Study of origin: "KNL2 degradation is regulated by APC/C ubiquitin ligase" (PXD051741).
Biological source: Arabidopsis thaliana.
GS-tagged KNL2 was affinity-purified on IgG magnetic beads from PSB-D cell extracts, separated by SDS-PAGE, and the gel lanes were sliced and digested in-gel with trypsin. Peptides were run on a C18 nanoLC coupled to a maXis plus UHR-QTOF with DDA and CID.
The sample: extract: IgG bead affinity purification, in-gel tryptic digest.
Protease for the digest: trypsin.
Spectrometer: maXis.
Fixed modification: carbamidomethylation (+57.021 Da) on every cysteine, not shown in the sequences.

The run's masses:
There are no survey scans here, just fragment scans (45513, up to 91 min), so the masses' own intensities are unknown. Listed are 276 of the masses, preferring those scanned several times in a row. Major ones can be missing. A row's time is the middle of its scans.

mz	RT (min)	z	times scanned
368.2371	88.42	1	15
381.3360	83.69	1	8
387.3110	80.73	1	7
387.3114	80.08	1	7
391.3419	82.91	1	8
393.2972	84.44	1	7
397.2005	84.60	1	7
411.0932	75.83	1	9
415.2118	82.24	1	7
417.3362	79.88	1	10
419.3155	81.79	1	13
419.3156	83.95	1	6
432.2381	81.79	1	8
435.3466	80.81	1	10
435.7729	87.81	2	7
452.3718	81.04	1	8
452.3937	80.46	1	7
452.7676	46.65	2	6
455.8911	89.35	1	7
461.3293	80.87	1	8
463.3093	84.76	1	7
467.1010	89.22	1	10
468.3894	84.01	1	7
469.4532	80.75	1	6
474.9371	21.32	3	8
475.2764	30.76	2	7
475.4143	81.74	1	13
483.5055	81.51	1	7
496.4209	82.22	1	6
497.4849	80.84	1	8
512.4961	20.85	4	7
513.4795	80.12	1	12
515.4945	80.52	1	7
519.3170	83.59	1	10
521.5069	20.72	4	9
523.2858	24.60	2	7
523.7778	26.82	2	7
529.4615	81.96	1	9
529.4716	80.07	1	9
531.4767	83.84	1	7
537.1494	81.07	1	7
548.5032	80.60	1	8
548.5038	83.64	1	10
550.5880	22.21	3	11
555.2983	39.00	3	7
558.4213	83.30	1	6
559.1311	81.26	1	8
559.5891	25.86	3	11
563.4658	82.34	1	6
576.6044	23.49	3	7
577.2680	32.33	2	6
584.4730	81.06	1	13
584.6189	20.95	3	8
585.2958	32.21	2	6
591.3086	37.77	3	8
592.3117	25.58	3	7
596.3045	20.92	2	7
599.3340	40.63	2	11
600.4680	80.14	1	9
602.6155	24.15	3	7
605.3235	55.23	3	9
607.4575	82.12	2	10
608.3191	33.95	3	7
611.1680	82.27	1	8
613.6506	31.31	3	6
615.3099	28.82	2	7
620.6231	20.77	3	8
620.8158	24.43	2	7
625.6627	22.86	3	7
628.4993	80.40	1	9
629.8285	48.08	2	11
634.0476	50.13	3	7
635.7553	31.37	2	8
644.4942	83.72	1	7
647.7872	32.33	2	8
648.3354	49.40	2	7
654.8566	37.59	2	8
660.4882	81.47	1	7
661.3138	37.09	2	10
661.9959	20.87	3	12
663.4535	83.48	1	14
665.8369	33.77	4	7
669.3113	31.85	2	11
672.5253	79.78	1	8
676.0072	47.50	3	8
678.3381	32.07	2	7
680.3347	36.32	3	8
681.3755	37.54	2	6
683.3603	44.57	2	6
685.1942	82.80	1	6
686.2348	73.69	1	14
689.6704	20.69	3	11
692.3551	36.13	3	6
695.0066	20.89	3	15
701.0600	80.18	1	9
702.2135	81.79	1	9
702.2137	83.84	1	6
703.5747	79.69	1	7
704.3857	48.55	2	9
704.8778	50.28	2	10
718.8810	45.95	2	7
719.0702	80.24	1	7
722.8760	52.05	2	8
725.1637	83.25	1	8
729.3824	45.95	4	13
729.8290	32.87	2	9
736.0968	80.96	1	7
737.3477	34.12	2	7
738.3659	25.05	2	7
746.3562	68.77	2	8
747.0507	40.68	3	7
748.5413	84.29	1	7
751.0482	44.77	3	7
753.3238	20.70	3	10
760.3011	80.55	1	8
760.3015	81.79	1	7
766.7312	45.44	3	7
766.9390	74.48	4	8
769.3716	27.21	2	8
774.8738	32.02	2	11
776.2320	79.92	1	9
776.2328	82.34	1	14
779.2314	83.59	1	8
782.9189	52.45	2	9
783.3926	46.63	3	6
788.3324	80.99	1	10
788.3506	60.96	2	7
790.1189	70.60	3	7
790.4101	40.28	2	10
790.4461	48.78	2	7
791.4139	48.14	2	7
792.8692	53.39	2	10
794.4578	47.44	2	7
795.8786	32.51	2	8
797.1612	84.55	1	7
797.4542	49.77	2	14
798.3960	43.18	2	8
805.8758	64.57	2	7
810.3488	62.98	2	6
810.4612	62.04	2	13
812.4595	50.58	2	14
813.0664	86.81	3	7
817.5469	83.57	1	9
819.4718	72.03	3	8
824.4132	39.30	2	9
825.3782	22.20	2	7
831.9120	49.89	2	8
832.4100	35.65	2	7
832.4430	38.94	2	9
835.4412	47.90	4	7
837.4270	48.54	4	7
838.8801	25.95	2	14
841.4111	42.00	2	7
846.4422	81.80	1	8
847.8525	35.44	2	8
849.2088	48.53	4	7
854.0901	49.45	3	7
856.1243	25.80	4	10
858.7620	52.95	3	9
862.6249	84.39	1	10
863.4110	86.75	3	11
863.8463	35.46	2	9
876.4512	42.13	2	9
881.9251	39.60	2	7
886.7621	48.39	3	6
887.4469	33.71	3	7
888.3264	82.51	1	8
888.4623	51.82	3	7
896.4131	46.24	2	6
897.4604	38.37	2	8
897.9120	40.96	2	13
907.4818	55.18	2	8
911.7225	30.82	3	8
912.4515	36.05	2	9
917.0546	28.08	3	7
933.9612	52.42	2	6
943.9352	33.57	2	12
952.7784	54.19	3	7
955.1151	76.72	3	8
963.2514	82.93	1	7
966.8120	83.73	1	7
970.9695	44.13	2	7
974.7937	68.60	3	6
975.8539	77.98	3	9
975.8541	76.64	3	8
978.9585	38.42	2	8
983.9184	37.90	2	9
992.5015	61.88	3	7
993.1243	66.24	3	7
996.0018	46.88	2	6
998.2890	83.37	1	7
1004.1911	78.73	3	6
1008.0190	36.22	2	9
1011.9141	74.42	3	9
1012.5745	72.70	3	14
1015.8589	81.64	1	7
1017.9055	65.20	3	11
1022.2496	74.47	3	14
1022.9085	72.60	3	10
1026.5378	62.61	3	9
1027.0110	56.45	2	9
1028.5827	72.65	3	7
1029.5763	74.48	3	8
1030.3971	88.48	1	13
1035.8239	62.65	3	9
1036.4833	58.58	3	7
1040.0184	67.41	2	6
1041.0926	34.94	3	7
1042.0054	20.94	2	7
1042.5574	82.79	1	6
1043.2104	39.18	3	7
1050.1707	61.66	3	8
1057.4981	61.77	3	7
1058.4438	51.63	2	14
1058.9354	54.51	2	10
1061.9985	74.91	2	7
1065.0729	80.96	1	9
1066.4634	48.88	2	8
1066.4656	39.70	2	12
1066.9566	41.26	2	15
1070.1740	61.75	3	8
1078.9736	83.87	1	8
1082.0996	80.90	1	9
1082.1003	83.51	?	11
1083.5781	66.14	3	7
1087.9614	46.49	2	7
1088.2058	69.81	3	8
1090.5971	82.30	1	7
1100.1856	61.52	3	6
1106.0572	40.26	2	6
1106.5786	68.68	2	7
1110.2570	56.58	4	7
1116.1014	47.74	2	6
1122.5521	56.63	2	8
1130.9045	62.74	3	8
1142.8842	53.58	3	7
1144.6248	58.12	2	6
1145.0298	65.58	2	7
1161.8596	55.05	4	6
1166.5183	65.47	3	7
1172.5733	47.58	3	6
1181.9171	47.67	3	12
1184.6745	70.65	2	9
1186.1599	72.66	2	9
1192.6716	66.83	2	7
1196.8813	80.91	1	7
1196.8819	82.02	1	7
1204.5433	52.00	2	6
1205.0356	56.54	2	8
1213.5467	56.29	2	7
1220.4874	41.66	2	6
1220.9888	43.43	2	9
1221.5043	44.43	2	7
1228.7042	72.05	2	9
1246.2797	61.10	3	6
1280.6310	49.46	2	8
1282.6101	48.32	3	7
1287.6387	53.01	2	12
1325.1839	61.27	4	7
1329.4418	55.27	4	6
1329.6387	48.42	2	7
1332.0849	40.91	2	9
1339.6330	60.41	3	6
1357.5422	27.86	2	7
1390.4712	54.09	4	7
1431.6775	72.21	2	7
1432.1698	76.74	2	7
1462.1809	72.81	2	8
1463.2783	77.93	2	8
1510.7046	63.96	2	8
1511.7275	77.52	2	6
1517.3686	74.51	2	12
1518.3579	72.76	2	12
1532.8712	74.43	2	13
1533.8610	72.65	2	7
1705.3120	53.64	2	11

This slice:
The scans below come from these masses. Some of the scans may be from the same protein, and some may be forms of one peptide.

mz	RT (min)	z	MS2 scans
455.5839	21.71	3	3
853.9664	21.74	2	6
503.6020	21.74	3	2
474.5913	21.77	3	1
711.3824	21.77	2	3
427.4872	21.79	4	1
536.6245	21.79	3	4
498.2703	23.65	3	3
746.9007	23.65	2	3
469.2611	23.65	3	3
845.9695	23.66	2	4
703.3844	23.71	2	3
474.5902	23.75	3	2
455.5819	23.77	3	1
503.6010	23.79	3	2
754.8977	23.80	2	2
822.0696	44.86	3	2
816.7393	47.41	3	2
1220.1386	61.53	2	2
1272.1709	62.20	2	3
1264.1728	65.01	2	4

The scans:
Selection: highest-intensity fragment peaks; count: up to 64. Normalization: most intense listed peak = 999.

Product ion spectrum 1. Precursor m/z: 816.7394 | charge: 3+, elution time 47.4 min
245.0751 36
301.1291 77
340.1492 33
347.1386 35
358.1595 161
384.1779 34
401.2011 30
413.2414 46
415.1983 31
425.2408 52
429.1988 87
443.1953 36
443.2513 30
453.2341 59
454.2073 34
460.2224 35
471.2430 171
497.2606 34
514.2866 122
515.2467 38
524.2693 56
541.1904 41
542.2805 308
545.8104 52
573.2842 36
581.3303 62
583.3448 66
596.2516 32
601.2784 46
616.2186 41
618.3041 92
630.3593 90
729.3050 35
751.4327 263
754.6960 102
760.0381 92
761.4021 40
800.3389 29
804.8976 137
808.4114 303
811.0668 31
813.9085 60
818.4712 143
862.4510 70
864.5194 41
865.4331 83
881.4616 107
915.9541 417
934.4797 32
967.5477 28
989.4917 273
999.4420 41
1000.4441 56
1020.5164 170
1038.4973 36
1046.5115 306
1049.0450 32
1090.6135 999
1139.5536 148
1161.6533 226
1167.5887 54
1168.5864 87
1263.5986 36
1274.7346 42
Fragment matches:
m/z 1263.5986: y10
m/z 808.4114: y14++
m/z 865.4331: y15++
m/z 915.9541: y16++
m/z 989.4917: y17++
m/z 1046.5115: y18++
m/z 1139.5536: y19++
m/z 760.0381: y19+++
m/z 618.3041: b5
m/z 454.2073: b4-NH3
m/z 601.2784: b5-NH3
m/z 1167.5887: b11-H2O
m/z 1168.5864: b11-NH3
m/z 811.0668: precursor-NH3+++
m/z 460.2224: internal FTNP
Call: GIWNFTNPGVVSHNEILEMYK
Chance of being right: 90%
Protein: Trifunctional UDP-glucose 4,6-dehydratase/UDP-4-keto-6-deoxy-D-glucose 3,5-epimerase/UDP-4-keto-L-rhamnose-reductase RHM2 (RHM2, Q9LPG6) (or a close relative)

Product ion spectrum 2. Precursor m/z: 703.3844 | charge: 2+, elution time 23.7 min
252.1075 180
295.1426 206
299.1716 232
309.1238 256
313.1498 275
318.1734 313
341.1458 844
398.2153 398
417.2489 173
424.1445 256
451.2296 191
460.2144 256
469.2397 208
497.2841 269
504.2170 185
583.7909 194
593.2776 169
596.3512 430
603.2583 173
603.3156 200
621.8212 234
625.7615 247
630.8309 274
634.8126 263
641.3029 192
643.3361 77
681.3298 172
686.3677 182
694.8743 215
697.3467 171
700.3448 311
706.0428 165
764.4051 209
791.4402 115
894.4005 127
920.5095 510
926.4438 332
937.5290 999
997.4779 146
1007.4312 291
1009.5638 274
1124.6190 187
Fragment matches:
m/z 398.2153: y3
m/z 497.2841: y4
m/z 596.3512: y5
m/z 937.5290: y8
m/z 341.1458: b4
m/z 469.2397: b5
m/z 920.5095: y8-NH3
m/z 451.2296: b5-H2O
m/z 621.8212: b12-NH3++
m/z 313.1498: a4
m/z 694.8743: precursor-NH3++
m/z 252.1075: internal NH
Call: GPGEKPMIVVNHK
Chance of being right: 99%
Protein: Heat shock 70 kDa protein 4 (HSP70-4, Q9LHA8)

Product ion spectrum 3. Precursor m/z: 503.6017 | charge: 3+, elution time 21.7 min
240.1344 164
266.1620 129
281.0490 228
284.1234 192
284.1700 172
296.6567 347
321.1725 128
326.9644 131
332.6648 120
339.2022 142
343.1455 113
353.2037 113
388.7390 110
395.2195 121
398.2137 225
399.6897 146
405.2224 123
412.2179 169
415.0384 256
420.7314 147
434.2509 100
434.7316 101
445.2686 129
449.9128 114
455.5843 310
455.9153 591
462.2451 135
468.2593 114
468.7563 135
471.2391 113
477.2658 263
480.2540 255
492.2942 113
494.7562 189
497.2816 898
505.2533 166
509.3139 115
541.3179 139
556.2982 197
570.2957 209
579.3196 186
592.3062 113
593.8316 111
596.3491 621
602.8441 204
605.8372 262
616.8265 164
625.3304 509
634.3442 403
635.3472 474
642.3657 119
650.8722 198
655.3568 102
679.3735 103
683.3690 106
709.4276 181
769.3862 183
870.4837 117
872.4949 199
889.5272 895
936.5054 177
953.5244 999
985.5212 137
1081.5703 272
Relative to scan 2, the neutral mass is about 103.03 Da heavier. Shared peaks include scan 2's y3, y4 and y5.
Fragment matches:
m/z 284.1700: y2
m/z 398.2137: y3
m/z 497.2816: y4
m/z 596.3491: y5
m/z 709.4276: y6
m/z 953.5244: y8
m/z 477.2658: y8++
m/z 541.3179: y9++
m/z 605.8372: y10++
m/z 634.3442: y11++
m/z 455.5843: y12+++
m/z 556.2982: b11++
m/z 266.1620: y2-H2O
m/z 480.2540: y4-NH3
m/z 579.3196: y5-NH3
m/z 889.5272: y8-CH4SO
m/z 936.5054: y8-NH3
m/z 445.2686: y8-CH4SO++
m/z 468.7563: y8-NH3++
m/z 509.3139: y9-CH4SO++
m/z 625.3304: y11-H2O++
m/z 284.1234: internal PGE
m/z 412.2179: internal PGEK
Call: SGPGEKPM[+15.9949]IVVNHK
Chance of being right: 99%
Protein: Heat shock 70 kDa protein 4 (HSP70-4, Q9LHA8)

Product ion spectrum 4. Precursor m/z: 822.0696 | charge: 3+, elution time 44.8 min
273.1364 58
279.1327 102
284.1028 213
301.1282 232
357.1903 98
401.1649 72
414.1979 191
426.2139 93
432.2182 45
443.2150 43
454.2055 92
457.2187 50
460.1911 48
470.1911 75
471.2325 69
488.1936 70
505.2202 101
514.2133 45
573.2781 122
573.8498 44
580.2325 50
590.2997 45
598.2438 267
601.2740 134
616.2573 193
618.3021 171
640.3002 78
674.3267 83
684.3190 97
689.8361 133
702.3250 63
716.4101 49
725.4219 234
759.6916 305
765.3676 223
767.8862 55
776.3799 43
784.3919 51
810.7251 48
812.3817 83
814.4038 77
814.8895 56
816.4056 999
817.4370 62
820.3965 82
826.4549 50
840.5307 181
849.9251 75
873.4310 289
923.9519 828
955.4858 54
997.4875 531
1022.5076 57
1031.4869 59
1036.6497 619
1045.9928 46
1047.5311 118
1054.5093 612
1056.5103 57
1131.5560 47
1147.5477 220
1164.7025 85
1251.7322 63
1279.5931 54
Compared with scan 1, this peptide measures about 15.99 Da heavier. Recurring here: scan 1's b5. Moved by the same mass, divided by the ion's charge: that scan's y10 to 1279.5931, y14++ to 816.4056, y15++ to 873.4310, y16++ to 923.9519, y17++ to 997.4875.
Fragment matches:
m/z 1279.5931: y10
m/z 640.3002: y10++
m/z 689.8361: y11++
m/z 767.8862: y13++
m/z 816.4056: y14++
m/z 873.4310: y15++
m/z 923.9519: y16++
m/z 997.4875: y17++
m/z 1054.5093: y18++
m/z 1147.5477: y19++
m/z 765.3676: y19+++
m/z 357.1903: b3
m/z 471.2325: b4
m/z 618.3021: b5
m/z 1022.5076: y18-CH4SO++
m/z 1045.9928: y18-NH3++
m/z 454.2055: b4-NH3
m/z 601.2740: b5-NH3
m/z 702.3250: b6-NH3
m/z 273.1364: internal WN-CO
m/z 301.1282: internal WN
Call: GIWNFTNPGVVSHNEILEM[+15.9949]YK
Chance of being right: 99%
Protein: Trifunctional UDP-glucose 4,6-dehydratase/UDP-4-keto-6-deoxy-D-glucose 3,5-epimerase/UDP-4-keto-L-rhamnose-reductase RHM2 (RHM2, Q9LPG6) (or a close relative)

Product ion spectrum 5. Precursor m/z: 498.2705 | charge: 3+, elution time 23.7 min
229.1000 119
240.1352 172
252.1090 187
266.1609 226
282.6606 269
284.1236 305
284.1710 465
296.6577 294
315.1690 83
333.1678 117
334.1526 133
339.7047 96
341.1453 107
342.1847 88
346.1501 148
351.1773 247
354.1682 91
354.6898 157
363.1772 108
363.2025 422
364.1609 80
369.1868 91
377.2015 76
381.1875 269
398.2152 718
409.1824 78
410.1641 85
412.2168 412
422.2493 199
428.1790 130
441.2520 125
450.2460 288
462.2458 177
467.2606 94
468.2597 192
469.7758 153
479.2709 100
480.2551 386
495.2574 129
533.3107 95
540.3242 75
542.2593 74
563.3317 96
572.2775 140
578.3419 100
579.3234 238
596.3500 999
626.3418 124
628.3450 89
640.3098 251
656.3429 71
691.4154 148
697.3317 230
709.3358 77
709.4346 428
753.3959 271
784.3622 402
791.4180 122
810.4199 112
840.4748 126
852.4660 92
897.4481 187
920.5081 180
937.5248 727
Relative to scan 3, the neutral mass is about 15.99 Da lighter. The peaks in common include that scan's y2, y3, y5 and y6. Shifted by that mass, divided by the ion's charge: scan 3's y8 to 937.5248, y9++ to 533.3107, y11++ to 626.3418.
Fragment matches:
m/z 284.1710: y2
m/z 398.2152: y3
m/z 596.3500: y5
m/z 709.4346: y6
m/z 840.4748: y7
m/z 937.5248: y8
m/z 533.3107: y9++
m/z 626.3418: y11++
m/z 428.1790: b5
m/z 784.3622: b8
m/z 897.4481: b9
m/z 266.1609: y2-H2O
m/z 381.1875: y3-NH3
m/z 479.2709: y4-H2O
m/z 480.2551: y4-NH3
m/z 579.3234: y5-NH3
m/z 920.5081: y8-NH3
m/z 410.1641: b5-H2O
m/z 229.1000: internal PM
m/z 252.1090: internal NH
m/z 284.1236: internal PGE
m/z 341.1453: internal GPGE
m/z 342.1847: internal PMI
m/z 351.1773: internal VNH
m/z 412.2168: internal PGEK
m/z 441.2520: internal PMIV
m/z 450.2460: internal VVNH
m/z 540.3242: internal PMIVV
m/z 640.3098: internal PGEKPM
Call: SGPGEKPMIVVNHK
Chance of being right: 99%
Protein: Heat shock 70 kDa protein 4 (HSP70-4, Q9LHA8)

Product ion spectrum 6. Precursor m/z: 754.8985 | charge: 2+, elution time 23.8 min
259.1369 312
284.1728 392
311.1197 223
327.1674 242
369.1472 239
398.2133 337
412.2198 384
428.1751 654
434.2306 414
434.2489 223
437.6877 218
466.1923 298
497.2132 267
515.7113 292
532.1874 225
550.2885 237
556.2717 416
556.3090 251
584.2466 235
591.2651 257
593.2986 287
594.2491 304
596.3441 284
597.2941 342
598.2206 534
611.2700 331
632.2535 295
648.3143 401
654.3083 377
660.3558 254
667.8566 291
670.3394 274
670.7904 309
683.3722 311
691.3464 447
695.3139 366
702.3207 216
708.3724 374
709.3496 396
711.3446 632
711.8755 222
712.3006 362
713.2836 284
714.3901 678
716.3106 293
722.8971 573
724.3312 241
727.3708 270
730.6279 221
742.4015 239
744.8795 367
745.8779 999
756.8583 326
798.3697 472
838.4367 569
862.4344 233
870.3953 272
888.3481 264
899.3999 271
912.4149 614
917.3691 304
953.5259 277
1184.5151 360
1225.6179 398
The same neutral mass as scan 3, in a different charge state, but 2 min later. Shared peaks include that scan's y2, y3, y5 and y8.
Fragment matches:
m/z 284.1728: y2
m/z 398.2133: y3
m/z 596.3441: y5
m/z 953.5259: y8
m/z 428.1751: b5
m/z 556.2717: b6
m/z 327.1674: b7++
m/z 1225.6179: b12
m/z 722.8971: precursor-CH4SO++
m/z 745.8779: precursor-H2O++
Call: SGPGEKPM[+15.9949]IVVNHK
Chance of being right: 60%
Also possible: anything else - 40%
Protein: Heat shock 70 kDa protein 4 (HSP70-4, Q9LHA8), if the peptide is right

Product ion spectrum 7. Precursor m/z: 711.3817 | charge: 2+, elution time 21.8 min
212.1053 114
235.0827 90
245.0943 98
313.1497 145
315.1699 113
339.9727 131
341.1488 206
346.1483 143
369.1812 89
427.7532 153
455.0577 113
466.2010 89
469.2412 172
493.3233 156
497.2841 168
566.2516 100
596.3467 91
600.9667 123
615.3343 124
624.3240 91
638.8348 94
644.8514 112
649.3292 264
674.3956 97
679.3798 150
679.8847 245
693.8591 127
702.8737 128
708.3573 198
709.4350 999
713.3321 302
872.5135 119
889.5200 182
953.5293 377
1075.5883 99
Against scan 2, this peptide measures about 15.99 Da heavier. Shared peaks include scan 2's b4, b5, y4 and y5. Shifted by that mass: that scan's y8 to 953.5293.
Fragment matches:
m/z 497.2841: y4
m/z 596.3467: y5
m/z 709.4350: y6
m/z 953.5293: y8
m/z 212.1053: b3
m/z 341.1488: b4
m/z 469.2412: b5
m/z 713.3321: b7
m/z 649.3292: b7-CH4SO
m/z 313.1497: a4
m/z 702.8737: precursor-NH3++
m/z 245.0943: internal PM[+15.9949]
m/z 315.1699: internal GEK
Call: GPGEKPM[+15.9949]IVVNHK
Chance of being right: 98%
Protein: Heat shock 70 kDa protein 4 (HSP70-4, Q9LHA8)

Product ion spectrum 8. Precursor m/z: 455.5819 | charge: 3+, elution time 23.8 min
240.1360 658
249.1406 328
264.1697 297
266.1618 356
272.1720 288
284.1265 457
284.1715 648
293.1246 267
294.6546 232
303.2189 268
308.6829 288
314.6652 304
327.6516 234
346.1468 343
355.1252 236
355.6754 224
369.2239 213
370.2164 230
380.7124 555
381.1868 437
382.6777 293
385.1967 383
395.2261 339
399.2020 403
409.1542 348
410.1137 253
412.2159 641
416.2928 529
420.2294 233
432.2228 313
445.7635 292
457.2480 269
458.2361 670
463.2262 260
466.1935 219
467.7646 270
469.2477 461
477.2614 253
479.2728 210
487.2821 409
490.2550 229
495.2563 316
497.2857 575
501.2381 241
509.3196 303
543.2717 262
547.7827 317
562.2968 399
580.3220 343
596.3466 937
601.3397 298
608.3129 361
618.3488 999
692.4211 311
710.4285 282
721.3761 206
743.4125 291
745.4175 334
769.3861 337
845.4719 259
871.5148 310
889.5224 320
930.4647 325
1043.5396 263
Fragment matches:
m/z 284.1715: y2
m/z 497.2857: y4
m/z 249.1406: y4++
m/z 596.3466: y5
m/z 477.2614: y8++
m/z 284.1265: b3
m/z 412.2159: b4
m/z 769.3861: b7
m/z 385.1967: b7++
m/z 266.1618: y2-H2O
m/z 381.1868: y3-NH3
m/z 479.2728: y4-H2O
m/z 889.5224: y8-CH4SO
m/z 457.2480: internal PM[+15.9949]IV
Call: PGEKPM[+15.9949]IVVNHK
Chance of being right: 40%
Also possible: anything else - 60%
Protein: Heat shock 70 kDa protein 4 (HSP70-4, Q9LHA8), if the peptide is right

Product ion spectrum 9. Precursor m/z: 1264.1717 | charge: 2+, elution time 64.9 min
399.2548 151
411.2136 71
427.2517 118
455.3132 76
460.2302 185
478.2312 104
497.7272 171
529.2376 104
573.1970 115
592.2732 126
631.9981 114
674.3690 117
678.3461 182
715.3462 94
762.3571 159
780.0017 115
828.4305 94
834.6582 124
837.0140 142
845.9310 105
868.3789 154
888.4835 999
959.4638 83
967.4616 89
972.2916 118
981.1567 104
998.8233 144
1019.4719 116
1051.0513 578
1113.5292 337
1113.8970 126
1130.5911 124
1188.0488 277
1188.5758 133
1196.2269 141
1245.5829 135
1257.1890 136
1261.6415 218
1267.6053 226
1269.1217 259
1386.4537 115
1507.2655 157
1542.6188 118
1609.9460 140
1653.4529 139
Fragment matches:
m/z 478.2312: y4
m/z 678.3461: y6
m/z 888.4835: y8
m/z 1051.0513: y19++
m/z 427.2517: b4
Call: VVDIPNSMTVLDELLPISIEMAK
Chance of being right: 60%
Also possible: anything else - 40%
Protein: Trifunctional UDP-glucose 4,6-dehydratase/UDP-4-keto-6-deoxy-D-glucose 3,5-epimerase/UDP-4-keto-L-rhamnose-reductase RHM2 (RHM2, Q9LPG6), if the peptide is right

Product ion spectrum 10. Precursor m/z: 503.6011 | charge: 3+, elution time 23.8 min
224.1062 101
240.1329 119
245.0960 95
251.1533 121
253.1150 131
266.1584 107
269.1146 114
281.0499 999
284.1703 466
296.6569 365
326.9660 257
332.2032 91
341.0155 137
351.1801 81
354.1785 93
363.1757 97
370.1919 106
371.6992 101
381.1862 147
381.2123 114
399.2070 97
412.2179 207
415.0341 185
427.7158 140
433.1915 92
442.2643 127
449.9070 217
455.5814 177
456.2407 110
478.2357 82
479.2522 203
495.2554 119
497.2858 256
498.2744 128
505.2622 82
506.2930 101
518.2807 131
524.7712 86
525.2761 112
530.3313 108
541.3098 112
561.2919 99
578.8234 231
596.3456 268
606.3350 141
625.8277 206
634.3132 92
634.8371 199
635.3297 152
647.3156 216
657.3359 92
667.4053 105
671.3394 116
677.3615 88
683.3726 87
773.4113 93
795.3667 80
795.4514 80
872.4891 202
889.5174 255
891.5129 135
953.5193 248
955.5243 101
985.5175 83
Same precursor as scan 3, but 2 min later. The peaks in common include scan 3's y2, y4, y5, y8, y9++ and y12+++.
Fragment matches:
m/z 284.1703: y2
m/z 497.2858: y4
m/z 596.3456: y5
m/z 953.5193: y8
m/z 541.3098: y9++
m/z 455.5814: y12+++
m/z 266.1584: y2-H2O
m/z 381.1862: y3-NH3
m/z 889.5174: y8-CH4SO
m/z 625.8277: y11-NH3++
Call: SGPGEKPM[+15.9949]IVVNHK
Chance of being right: 85%
Also possible: anything else - 15%
Protein: Heat shock 70 kDa protein 4 (HSP70-4, Q9LHA8)

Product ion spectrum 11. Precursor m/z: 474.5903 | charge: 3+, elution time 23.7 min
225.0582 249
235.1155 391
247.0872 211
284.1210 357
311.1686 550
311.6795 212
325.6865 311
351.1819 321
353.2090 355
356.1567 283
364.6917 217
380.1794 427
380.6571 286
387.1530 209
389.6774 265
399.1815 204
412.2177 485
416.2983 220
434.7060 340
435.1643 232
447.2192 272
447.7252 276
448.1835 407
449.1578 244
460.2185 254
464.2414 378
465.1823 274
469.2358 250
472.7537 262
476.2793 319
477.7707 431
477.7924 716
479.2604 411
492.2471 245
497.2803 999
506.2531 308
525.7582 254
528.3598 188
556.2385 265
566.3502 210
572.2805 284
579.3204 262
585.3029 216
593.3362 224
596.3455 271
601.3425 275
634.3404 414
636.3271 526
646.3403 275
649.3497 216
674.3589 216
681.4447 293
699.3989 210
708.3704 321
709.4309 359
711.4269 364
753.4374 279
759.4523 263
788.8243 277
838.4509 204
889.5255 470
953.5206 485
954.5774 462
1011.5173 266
The same neutral mass as scan 7, in a different charge state, but 2 min later. Recurring here: scan 7's b5, y4, y5, y6 and y8.
Fragment matches:
m/z 497.2803: y4
m/z 596.3455: y5
m/z 709.4309: y6
m/z 953.5206: y8
m/z 634.3404: y11++
m/z 469.2358: b5
m/z 579.3204: y5-NH3
m/z 889.5255: y8-CH4SO
m/z 674.3589: y12-NH3++
Call: GPGEKPM[+15.9949]IVVNHK
Chance of being right: 80%
Also possible: anything else - 20%
Protein: Heat shock 70 kDa protein 4 (HSP70-4, Q9LHA8), if the peptide is right

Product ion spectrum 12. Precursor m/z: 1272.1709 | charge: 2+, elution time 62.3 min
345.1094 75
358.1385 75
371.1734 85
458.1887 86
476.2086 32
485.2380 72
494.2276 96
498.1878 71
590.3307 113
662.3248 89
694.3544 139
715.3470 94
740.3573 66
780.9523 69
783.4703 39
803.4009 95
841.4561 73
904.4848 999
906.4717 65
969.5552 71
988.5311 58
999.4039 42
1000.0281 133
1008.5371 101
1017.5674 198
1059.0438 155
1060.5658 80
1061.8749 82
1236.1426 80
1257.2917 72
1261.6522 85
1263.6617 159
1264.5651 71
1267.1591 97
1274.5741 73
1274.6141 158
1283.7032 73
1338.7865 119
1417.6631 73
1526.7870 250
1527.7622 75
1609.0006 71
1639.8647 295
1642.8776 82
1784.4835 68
Fragment matches:
m/z 494.2276: y4
m/z 694.3544: y6
m/z 904.4848: y8
m/z 1017.5674: y9
m/z 1059.0438: y19++
m/z 1526.7870: b14
m/z 1639.8647: b15
m/z 476.2086: y4-H2O
m/z 1263.6617: precursor-NH3++
Call: VVDIPNSMTVLDELLPISIEM[+15.9949]AK
Chance of being right: 60%
Also possible: anything else - 40%
Protein: Trifunctional UDP-glucose 4,6-dehydratase/UDP-4-keto-6-deoxy-D-glucose 3,5-epimerase/UDP-4-keto-L-rhamnose-reductase RHM2 (RHM2, Q9LPG6), if the peptide is right

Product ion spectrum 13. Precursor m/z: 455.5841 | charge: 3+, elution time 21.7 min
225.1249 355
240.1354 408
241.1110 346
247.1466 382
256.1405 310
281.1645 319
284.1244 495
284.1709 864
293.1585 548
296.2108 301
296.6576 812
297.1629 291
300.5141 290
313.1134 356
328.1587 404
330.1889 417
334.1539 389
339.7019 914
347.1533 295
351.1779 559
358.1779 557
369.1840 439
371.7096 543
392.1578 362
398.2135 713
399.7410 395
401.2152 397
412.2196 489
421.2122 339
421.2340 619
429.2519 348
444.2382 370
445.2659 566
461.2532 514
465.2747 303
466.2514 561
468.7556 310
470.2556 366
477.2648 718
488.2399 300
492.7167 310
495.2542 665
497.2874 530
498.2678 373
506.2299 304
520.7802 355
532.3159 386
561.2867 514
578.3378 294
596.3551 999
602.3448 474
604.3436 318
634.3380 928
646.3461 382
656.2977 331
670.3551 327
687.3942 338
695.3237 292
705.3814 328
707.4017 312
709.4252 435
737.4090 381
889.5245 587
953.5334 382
Relative to scan 7, this peptide measures about 57.02 Da lighter. Shared peaks include that scan's y4, y5, y6 and y8. Moved by the same mass: scan 7's b4 to 284.1244 (b3 here), b5 to 412.2196 (b4 here), b7 to 656.2977 (b6 here).
Fragment matches:
m/z 284.1709: y2
m/z 398.2135: y3
m/z 497.2874: y4
m/z 596.3551: y5
m/z 709.4252: y6
m/z 953.5334: y8
m/z 477.2648: y8++
m/z 634.3380: y11++
m/z 284.1244: b3
m/z 412.2196: b4
m/z 656.2977: b6
m/z 889.5245: y8-CH4SO
m/z 445.2659: y8-CH4SO++
m/z 468.7556: y8-NH3++
m/z 602.3448: y11-CH4SO++
m/z 351.1779: internal VNH
m/z 358.1779: internal PM[+15.9949]I
m/z 670.3551: internal PM[+15.9949]IVVN
Call: PGEKPM[+15.9949]IVVNHK
Chance of being right: 99%
Protein: Heat shock 70 kDa protein 4 (HSP70-4, Q9LHA8)

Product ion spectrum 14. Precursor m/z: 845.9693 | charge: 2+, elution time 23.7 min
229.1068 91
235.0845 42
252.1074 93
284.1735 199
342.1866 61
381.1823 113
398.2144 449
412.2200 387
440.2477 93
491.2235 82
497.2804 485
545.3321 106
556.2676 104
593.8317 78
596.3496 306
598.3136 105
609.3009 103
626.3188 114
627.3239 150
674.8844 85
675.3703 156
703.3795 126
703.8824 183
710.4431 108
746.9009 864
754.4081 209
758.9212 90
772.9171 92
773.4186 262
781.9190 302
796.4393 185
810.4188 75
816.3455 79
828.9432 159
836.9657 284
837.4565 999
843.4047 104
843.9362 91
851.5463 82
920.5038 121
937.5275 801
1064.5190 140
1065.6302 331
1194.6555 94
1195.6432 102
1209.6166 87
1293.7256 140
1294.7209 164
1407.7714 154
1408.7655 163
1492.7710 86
Compared with scan 5, this peptide measures about 198.13 Da heavier. The peaks in common include that scan's y2, y3, y5 and y8. Shifted by that mass: that scan's b5 to 626.3188 (b7 here).
Fragment matches:
m/z 284.1735: y2
m/z 398.2144: y3
m/z 596.3496: y5
m/z 937.5275: y8
m/z 1065.6302: y9
m/z 674.8844: y12++
m/z 703.3795: y13++
m/z 1492.7710: y14
m/z 746.9009: y14++
m/z 796.4393: y15++
m/z 440.2477: b5
m/z 497.2804: b6
m/z 626.3188: b7
m/z 754.4081: b8
m/z 1194.6555: b12
m/z 1293.7256: b13
m/z 1407.7714: b14
m/z 772.9171: b15++
m/z 381.1823: y3-NH3
m/z 920.5038: y8-NH3
m/z 836.9657: precursor-H2O++
m/z 837.4565: precursor-NH3++
m/z 252.1074: internal NH
m/z 342.1866: internal PMI
m/z 412.2200: internal PGEK
m/z 703.8824: y13++ 13C
m/z 1294.7209: b13 13C
m/z 1408.7655: b14 13C
Call: VVSGPGEKPMIVVNHK
Chance of being right: 99%
Protein: Heat shock 70 kDa protein 4 (HSP70-4, Q9LHA8)

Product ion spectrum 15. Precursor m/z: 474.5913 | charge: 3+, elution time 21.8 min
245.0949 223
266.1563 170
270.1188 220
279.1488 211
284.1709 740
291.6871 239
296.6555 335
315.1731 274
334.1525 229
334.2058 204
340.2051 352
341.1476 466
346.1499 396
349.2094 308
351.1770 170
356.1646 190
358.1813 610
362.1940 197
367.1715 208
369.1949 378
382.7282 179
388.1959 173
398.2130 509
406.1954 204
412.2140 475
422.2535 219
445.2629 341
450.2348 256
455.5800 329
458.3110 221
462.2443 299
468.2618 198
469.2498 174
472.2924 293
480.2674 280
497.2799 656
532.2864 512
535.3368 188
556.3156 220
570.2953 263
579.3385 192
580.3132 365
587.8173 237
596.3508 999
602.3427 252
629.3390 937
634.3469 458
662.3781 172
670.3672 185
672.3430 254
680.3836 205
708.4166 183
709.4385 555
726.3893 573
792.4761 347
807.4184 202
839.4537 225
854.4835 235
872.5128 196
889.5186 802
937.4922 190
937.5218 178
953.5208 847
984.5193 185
Same neutral mass as scan 7, in a different charge state and at about the same time. Shared peaks include scan 7's b4, b5, y4, y5, y6 and y8.
Fragment matches:
m/z 284.1709: y2
m/z 398.2130: y3
m/z 497.2799: y4
m/z 596.3508: y5
m/z 709.4385: y6
m/z 953.5208: y8
m/z 634.3469: y11++
m/z 455.5800: y12+++
m/z 341.1476: b4
m/z 469.2498: b5
m/z 792.4761: y7-CH4SO
m/z 839.4537: y7-NH3
m/z 889.5186: y8-CH4SO
m/z 602.3427: y11-CH4SO++
m/z 351.1770: internal VNH
m/z 358.1813: internal PM[+15.9949]I
m/z 556.3156: internal PM[+15.9949]IVV
Call: GPGEKPM[+15.9949]IVVNHK
Chance of being right: 99%
Protein: Heat shock 70 kDa protein 4 (HSP70-4, Q9LHA8)

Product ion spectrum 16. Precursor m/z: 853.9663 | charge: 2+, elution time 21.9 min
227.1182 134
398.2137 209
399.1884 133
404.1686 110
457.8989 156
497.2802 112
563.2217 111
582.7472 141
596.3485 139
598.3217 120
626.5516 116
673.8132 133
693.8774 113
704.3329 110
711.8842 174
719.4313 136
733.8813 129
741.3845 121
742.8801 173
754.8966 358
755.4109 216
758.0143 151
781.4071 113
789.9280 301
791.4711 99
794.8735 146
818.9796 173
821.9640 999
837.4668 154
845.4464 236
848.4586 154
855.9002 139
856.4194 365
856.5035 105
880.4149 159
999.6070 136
Against scan 14, this peptide measures about 15.99 Da heavier. The peaks in common include that scan's b6, y3 and y5. Moved by the same mass, divided by the ion's charge: scan 14's y14++ to 754.8966.
Fragment matches:
m/z 398.2137: y3
m/z 596.3485: y5
m/z 754.8966: y14++
m/z 497.2802: b6
m/z 821.9640: precursor-CH4SO++
m/z 845.4464: precursor-NH3++
Call: VVSGPGEKPM[+15.9949]IVVNHK
Chance of being right: 90%
Protein: Heat shock 70 kDa protein 4 (HSP70-4, Q9LHA8)

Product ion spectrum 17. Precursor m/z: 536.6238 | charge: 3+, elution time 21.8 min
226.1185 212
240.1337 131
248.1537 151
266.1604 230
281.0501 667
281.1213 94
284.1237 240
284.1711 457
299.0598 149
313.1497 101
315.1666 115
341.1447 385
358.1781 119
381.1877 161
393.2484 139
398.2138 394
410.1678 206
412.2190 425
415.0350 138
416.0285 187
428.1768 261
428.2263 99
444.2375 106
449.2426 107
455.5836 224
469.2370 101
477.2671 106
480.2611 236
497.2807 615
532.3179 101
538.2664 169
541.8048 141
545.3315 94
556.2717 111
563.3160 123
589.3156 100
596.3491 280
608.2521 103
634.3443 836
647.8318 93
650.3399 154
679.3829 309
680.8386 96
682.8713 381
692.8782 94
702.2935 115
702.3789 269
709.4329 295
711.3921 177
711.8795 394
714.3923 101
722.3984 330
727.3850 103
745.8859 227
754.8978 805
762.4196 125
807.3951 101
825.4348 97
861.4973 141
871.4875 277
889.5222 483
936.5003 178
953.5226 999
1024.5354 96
Against scan 3, this peptide measures about 99.07 Da heavier. Recurring here: scan 3's y3, y4, y5, y6, y8, y8++, y11++ and y12+++.
Fragment matches:
m/z 284.1711: y2
m/z 398.2138: y3
m/z 497.2807: y4
m/z 596.3491: y5
m/z 709.4329: y6
m/z 953.5226: y8
m/z 477.2671: y8++
m/z 634.3443: y11++
m/z 682.8713: y12++
m/z 455.5836: y12+++
m/z 754.8978: y14++
m/z 266.1604: y2-H2O
m/z 381.1877: y3-NH3
m/z 480.2611: y4-NH3
m/z 889.5222: y8-CH4SO
m/z 936.5003: y8-NH3
m/z 702.3789: y13-H2O++
m/z 745.8859: y14-H2O++
m/z 226.1185: b3-H2O
m/z 284.1237: internal PGE
m/z 315.1666: internal GEK
m/z 341.1447: internal GPGE
m/z 358.1781: internal PM[+15.9949]I
m/z 412.2190: internal PGEK
Call: VSGPGEKPM[+15.9949]IVVNHK
Chance of being right: 99%
Protein: Heat shock 70 kDa protein 4 (HSP70-4, Q9LHA8)

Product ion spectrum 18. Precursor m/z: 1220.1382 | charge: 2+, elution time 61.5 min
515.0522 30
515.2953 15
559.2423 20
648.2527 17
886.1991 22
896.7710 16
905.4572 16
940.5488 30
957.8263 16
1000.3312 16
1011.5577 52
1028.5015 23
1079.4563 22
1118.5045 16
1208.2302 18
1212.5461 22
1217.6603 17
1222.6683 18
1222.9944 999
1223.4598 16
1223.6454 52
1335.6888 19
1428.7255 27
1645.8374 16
Fragment matches:
m/z 1428.7255: y13
m/z 940.5488: b9
m/z 1011.5577: b10
Call: GLISVEDLLAPLEGQPGFNDLNK
Chance of being right: 60%
Also possible: anything else - 40%
Protein: Uncharacterized protein (AXX17_At4g03010, A0A178V0R0), if the peptide is right

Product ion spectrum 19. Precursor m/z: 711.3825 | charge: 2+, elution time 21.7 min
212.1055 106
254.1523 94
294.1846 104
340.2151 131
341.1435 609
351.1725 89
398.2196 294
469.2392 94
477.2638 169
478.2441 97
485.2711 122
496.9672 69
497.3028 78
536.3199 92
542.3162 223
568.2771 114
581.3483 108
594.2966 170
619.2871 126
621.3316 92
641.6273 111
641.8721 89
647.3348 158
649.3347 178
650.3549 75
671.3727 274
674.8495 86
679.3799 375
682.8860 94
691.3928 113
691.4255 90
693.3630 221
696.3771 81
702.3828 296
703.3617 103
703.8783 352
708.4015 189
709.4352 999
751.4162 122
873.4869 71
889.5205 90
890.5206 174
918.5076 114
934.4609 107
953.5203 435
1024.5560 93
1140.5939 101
Fragment matches:
m/z 398.2196: y3
m/z 709.4352: y6
m/z 953.5203: y8
m/z 477.2638: y8++
m/z 212.1055: b3
m/z 341.1435: b4
m/z 469.2392: b5
m/z 1024.5560: b10
m/z 889.5205: y8-CH4SO
m/z 679.3799: precursor-CH4SO++
m/z 702.3828: precursor-H2O++
Call: GPGEKPM[+15.9949]IVVNHK
Chance of being right: 30%
Also possible: anything else - 70%
Protein: Heat shock 70 kDa protein 4 (HSP70-4, Q9LHA8), if the peptide is right

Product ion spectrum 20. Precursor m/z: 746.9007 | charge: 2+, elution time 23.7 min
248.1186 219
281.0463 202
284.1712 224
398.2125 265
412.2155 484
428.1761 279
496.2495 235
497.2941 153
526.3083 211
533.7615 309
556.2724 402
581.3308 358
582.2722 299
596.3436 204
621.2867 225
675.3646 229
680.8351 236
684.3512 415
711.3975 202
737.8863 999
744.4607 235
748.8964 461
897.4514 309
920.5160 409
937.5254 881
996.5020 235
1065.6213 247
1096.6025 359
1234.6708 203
Same neutral mass as scan 5, at another charge and at about the same time. Recurring here: scan 5's b5, b9, y2, y3, y5 and y8.
Fragment matches:
m/z 284.1712: y2
m/z 398.2125: y3
m/z 596.3436: y5
m/z 937.5254: y8
m/z 1065.6213: y9
m/z 428.1761: b5
m/z 556.2724: b6
m/z 897.4514: b9
m/z 996.5020: b10
m/z 1234.6708: y11-NH3
m/z 737.8863: precursor-H2O++
m/z 412.2155: internal PGEK
Call: SGPGEKPMIVVNHK
Chance of being right: 90%
Protein: Heat shock 70 kDa protein 4 (HSP70-4, Q9LHA8)

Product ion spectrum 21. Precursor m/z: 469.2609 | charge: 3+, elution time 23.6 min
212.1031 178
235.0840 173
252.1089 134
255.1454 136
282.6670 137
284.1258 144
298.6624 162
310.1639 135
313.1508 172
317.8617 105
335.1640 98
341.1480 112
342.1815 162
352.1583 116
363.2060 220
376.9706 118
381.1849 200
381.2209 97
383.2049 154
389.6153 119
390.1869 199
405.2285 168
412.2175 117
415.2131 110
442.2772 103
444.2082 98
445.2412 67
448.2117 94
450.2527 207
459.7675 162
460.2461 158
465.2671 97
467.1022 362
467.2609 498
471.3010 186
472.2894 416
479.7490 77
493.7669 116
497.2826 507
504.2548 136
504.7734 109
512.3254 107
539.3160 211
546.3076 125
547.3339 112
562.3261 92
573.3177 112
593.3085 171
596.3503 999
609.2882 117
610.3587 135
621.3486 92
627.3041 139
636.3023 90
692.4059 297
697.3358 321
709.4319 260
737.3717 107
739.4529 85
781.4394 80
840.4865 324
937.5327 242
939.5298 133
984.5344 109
Same neutral mass as scan 2, at another charge and at about the same time. The peaks in common include scan 2's b4, y4, y5 and y8.
Fragment matches:
m/z 497.2826: y4
m/z 596.3503: y5
m/z 709.4319: y6
m/z 840.4865: y7
m/z 937.5327: y8
m/z 450.2527: y12+++
m/z 212.1031: b3
m/z 341.1480: b4
m/z 697.3358: b7
m/z 504.7734: b10++
m/z 381.1849: y3-NH3
m/z 692.4059: y6-NH3
m/z 313.1508: a4
m/z 284.1258: internal PGE
m/z 412.2175: internal PGEK
Call: GPGEKPMIVVNHK
Chance of being right: 99%
Protein: Heat shock 70 kDa protein 4 (HSP70-4, Q9LHA8)

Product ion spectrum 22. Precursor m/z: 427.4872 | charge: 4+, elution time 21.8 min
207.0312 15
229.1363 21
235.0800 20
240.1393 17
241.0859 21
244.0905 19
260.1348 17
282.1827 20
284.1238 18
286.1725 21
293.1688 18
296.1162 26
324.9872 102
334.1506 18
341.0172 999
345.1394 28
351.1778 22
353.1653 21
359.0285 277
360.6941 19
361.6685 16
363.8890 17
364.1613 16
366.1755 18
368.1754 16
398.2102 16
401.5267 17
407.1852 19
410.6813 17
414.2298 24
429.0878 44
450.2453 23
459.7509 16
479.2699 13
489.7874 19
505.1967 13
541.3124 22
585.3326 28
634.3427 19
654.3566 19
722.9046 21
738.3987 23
Compared with scan 3, this peptide measures about 198.14 Da heavier. The peaks in common include scan 3's y3, y9++ and y11++.
Fragment matches:
m/z 398.2102: y3
m/z 541.3124: y9++
m/z 634.3427: y11++
m/z 286.1725: b3
m/z 479.2699: b6-H2O
Call: VVSGPGEKPM[+15.9949]IVVNHK
Chance of being right: 90%
Protein: Heat shock 70 kDa protein 4 (HSP70-4, Q9LHA8)

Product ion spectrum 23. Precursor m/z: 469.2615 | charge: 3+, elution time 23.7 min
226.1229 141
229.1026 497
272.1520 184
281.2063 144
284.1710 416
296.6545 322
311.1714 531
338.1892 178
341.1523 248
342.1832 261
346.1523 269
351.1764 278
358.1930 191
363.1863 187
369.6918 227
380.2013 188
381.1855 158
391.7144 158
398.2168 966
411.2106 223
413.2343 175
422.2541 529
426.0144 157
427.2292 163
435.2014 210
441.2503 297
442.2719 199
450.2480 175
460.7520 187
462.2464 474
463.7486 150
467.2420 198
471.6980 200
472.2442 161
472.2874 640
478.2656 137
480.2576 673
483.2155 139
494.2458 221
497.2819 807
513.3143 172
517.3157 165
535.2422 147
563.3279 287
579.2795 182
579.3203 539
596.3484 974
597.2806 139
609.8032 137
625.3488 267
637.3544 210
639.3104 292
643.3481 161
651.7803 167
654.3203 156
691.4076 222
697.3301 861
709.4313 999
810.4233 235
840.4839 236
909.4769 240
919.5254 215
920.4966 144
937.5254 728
Same precursor as scan 21 and at about the same time. The peaks in common include that scan's b4, b7, y4, y5, y6, y7, y8 and y12+++.
Fragment matches:
m/z 284.1710: y2
m/z 398.2168: y3
m/z 497.2819: y4
m/z 596.3484: y5
m/z 709.4313: y6
m/z 840.4839: y7
m/z 937.5254: y8
m/z 450.2480: y12+++
m/z 341.1523: b4
m/z 697.3301: b7
m/z 810.4233: b8
m/z 909.4769: b9
m/z 380.2013: y3-H2O
m/z 381.1855: y3-NH3
m/z 480.2576: y4-NH3
m/z 579.3203: y5-NH3
m/z 920.4966: y8-NH3
m/z 460.7520: y8-NH3++
m/z 226.1229: b5-H2O++
m/z 342.1832: internal PMI
m/z 351.1764: internal VNH
m/z 441.2503: internal PMIV
Call: GPGEKPMIVVNHK
Chance of being right: 90%
Protein: Heat shock 70 kDa protein 4 (HSP70-4, Q9LHA8)

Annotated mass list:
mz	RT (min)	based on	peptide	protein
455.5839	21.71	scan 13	PGEKPM[+15.9949]IVVNHK	HSP70-4
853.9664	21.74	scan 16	VVSGPGEKPM[+15.9949]IVVNHK	HSP70-4
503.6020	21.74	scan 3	SGPGEKPM[+15.9949]IVVNHK	HSP70-4
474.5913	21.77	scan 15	GPGEKPM[+15.9949]IVVNHK	HSP70-4
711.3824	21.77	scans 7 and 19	GPGEKPM[+15.9949]IVVNHK	HSP70-4
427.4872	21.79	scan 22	VVSGPGEKPM[+15.9949]IVVNHK	HSP70-4
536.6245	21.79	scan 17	VSGPGEKPM[+15.9949]IVVNHK	HSP70-4
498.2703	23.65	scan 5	SGPGEKPMIVVNHK	HSP70-4
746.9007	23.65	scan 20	SGPGEKPMIVVNHK	HSP70-4
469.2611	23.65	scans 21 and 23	GPGEKPMIVVNHK	HSP70-4
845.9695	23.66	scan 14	VVSGPGEKPMIVVNHK	HSP70-4
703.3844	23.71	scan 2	GPGEKPMIVVNHK	HSP70-4
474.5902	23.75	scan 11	GPGEKPM[+15.9949]IVVNHK (uncertain)	HSP70-4, if the peptide is right
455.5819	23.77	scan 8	PGEKPM[+15.9949]IVVNHK (only a guess)	HSP70-4, if the peptide is right
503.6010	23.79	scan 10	SGPGEKPM[+15.9949]IVVNHK	HSP70-4
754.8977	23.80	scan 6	SGPGEKPM[+15.9949]IVVNHK (uncertain)	HSP70-4, if the peptide is right
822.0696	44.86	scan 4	GIWNFTNPGVVSHNEILEM[+15.9949]YK	RHM2 (or a close relative)
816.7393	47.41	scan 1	GIWNFTNPGVVSHNEILEMYK	RHM2 (or a close relative)
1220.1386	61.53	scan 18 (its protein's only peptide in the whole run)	GLISVEDLLAPLEGQPGFNDLNK (uncertain)	Uncharacterized protein (A0A178V0R0), if the peptide is right (rests on one peptide)
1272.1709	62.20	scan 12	VVDIPNSMTVLDELLPISIEM[+15.9949]AK (uncertain)	RHM2, if the peptide is right
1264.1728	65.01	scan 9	VVDIPNSMTVLDELLPISIEMAK (uncertain)	RHM2, if the peptide is right

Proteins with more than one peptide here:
- Scans 2, 3, 5, 7, 10, 13, 14, 15, 16, 17, 20, 21, 22 and 23: 5 peptides of Heat shock 70 kDa protein 4 (HSP70-4, Q9LHA8). These scans cover residues 97-112 of its 650 residues. Scans 6, 8, 11 and 19 may belong here too.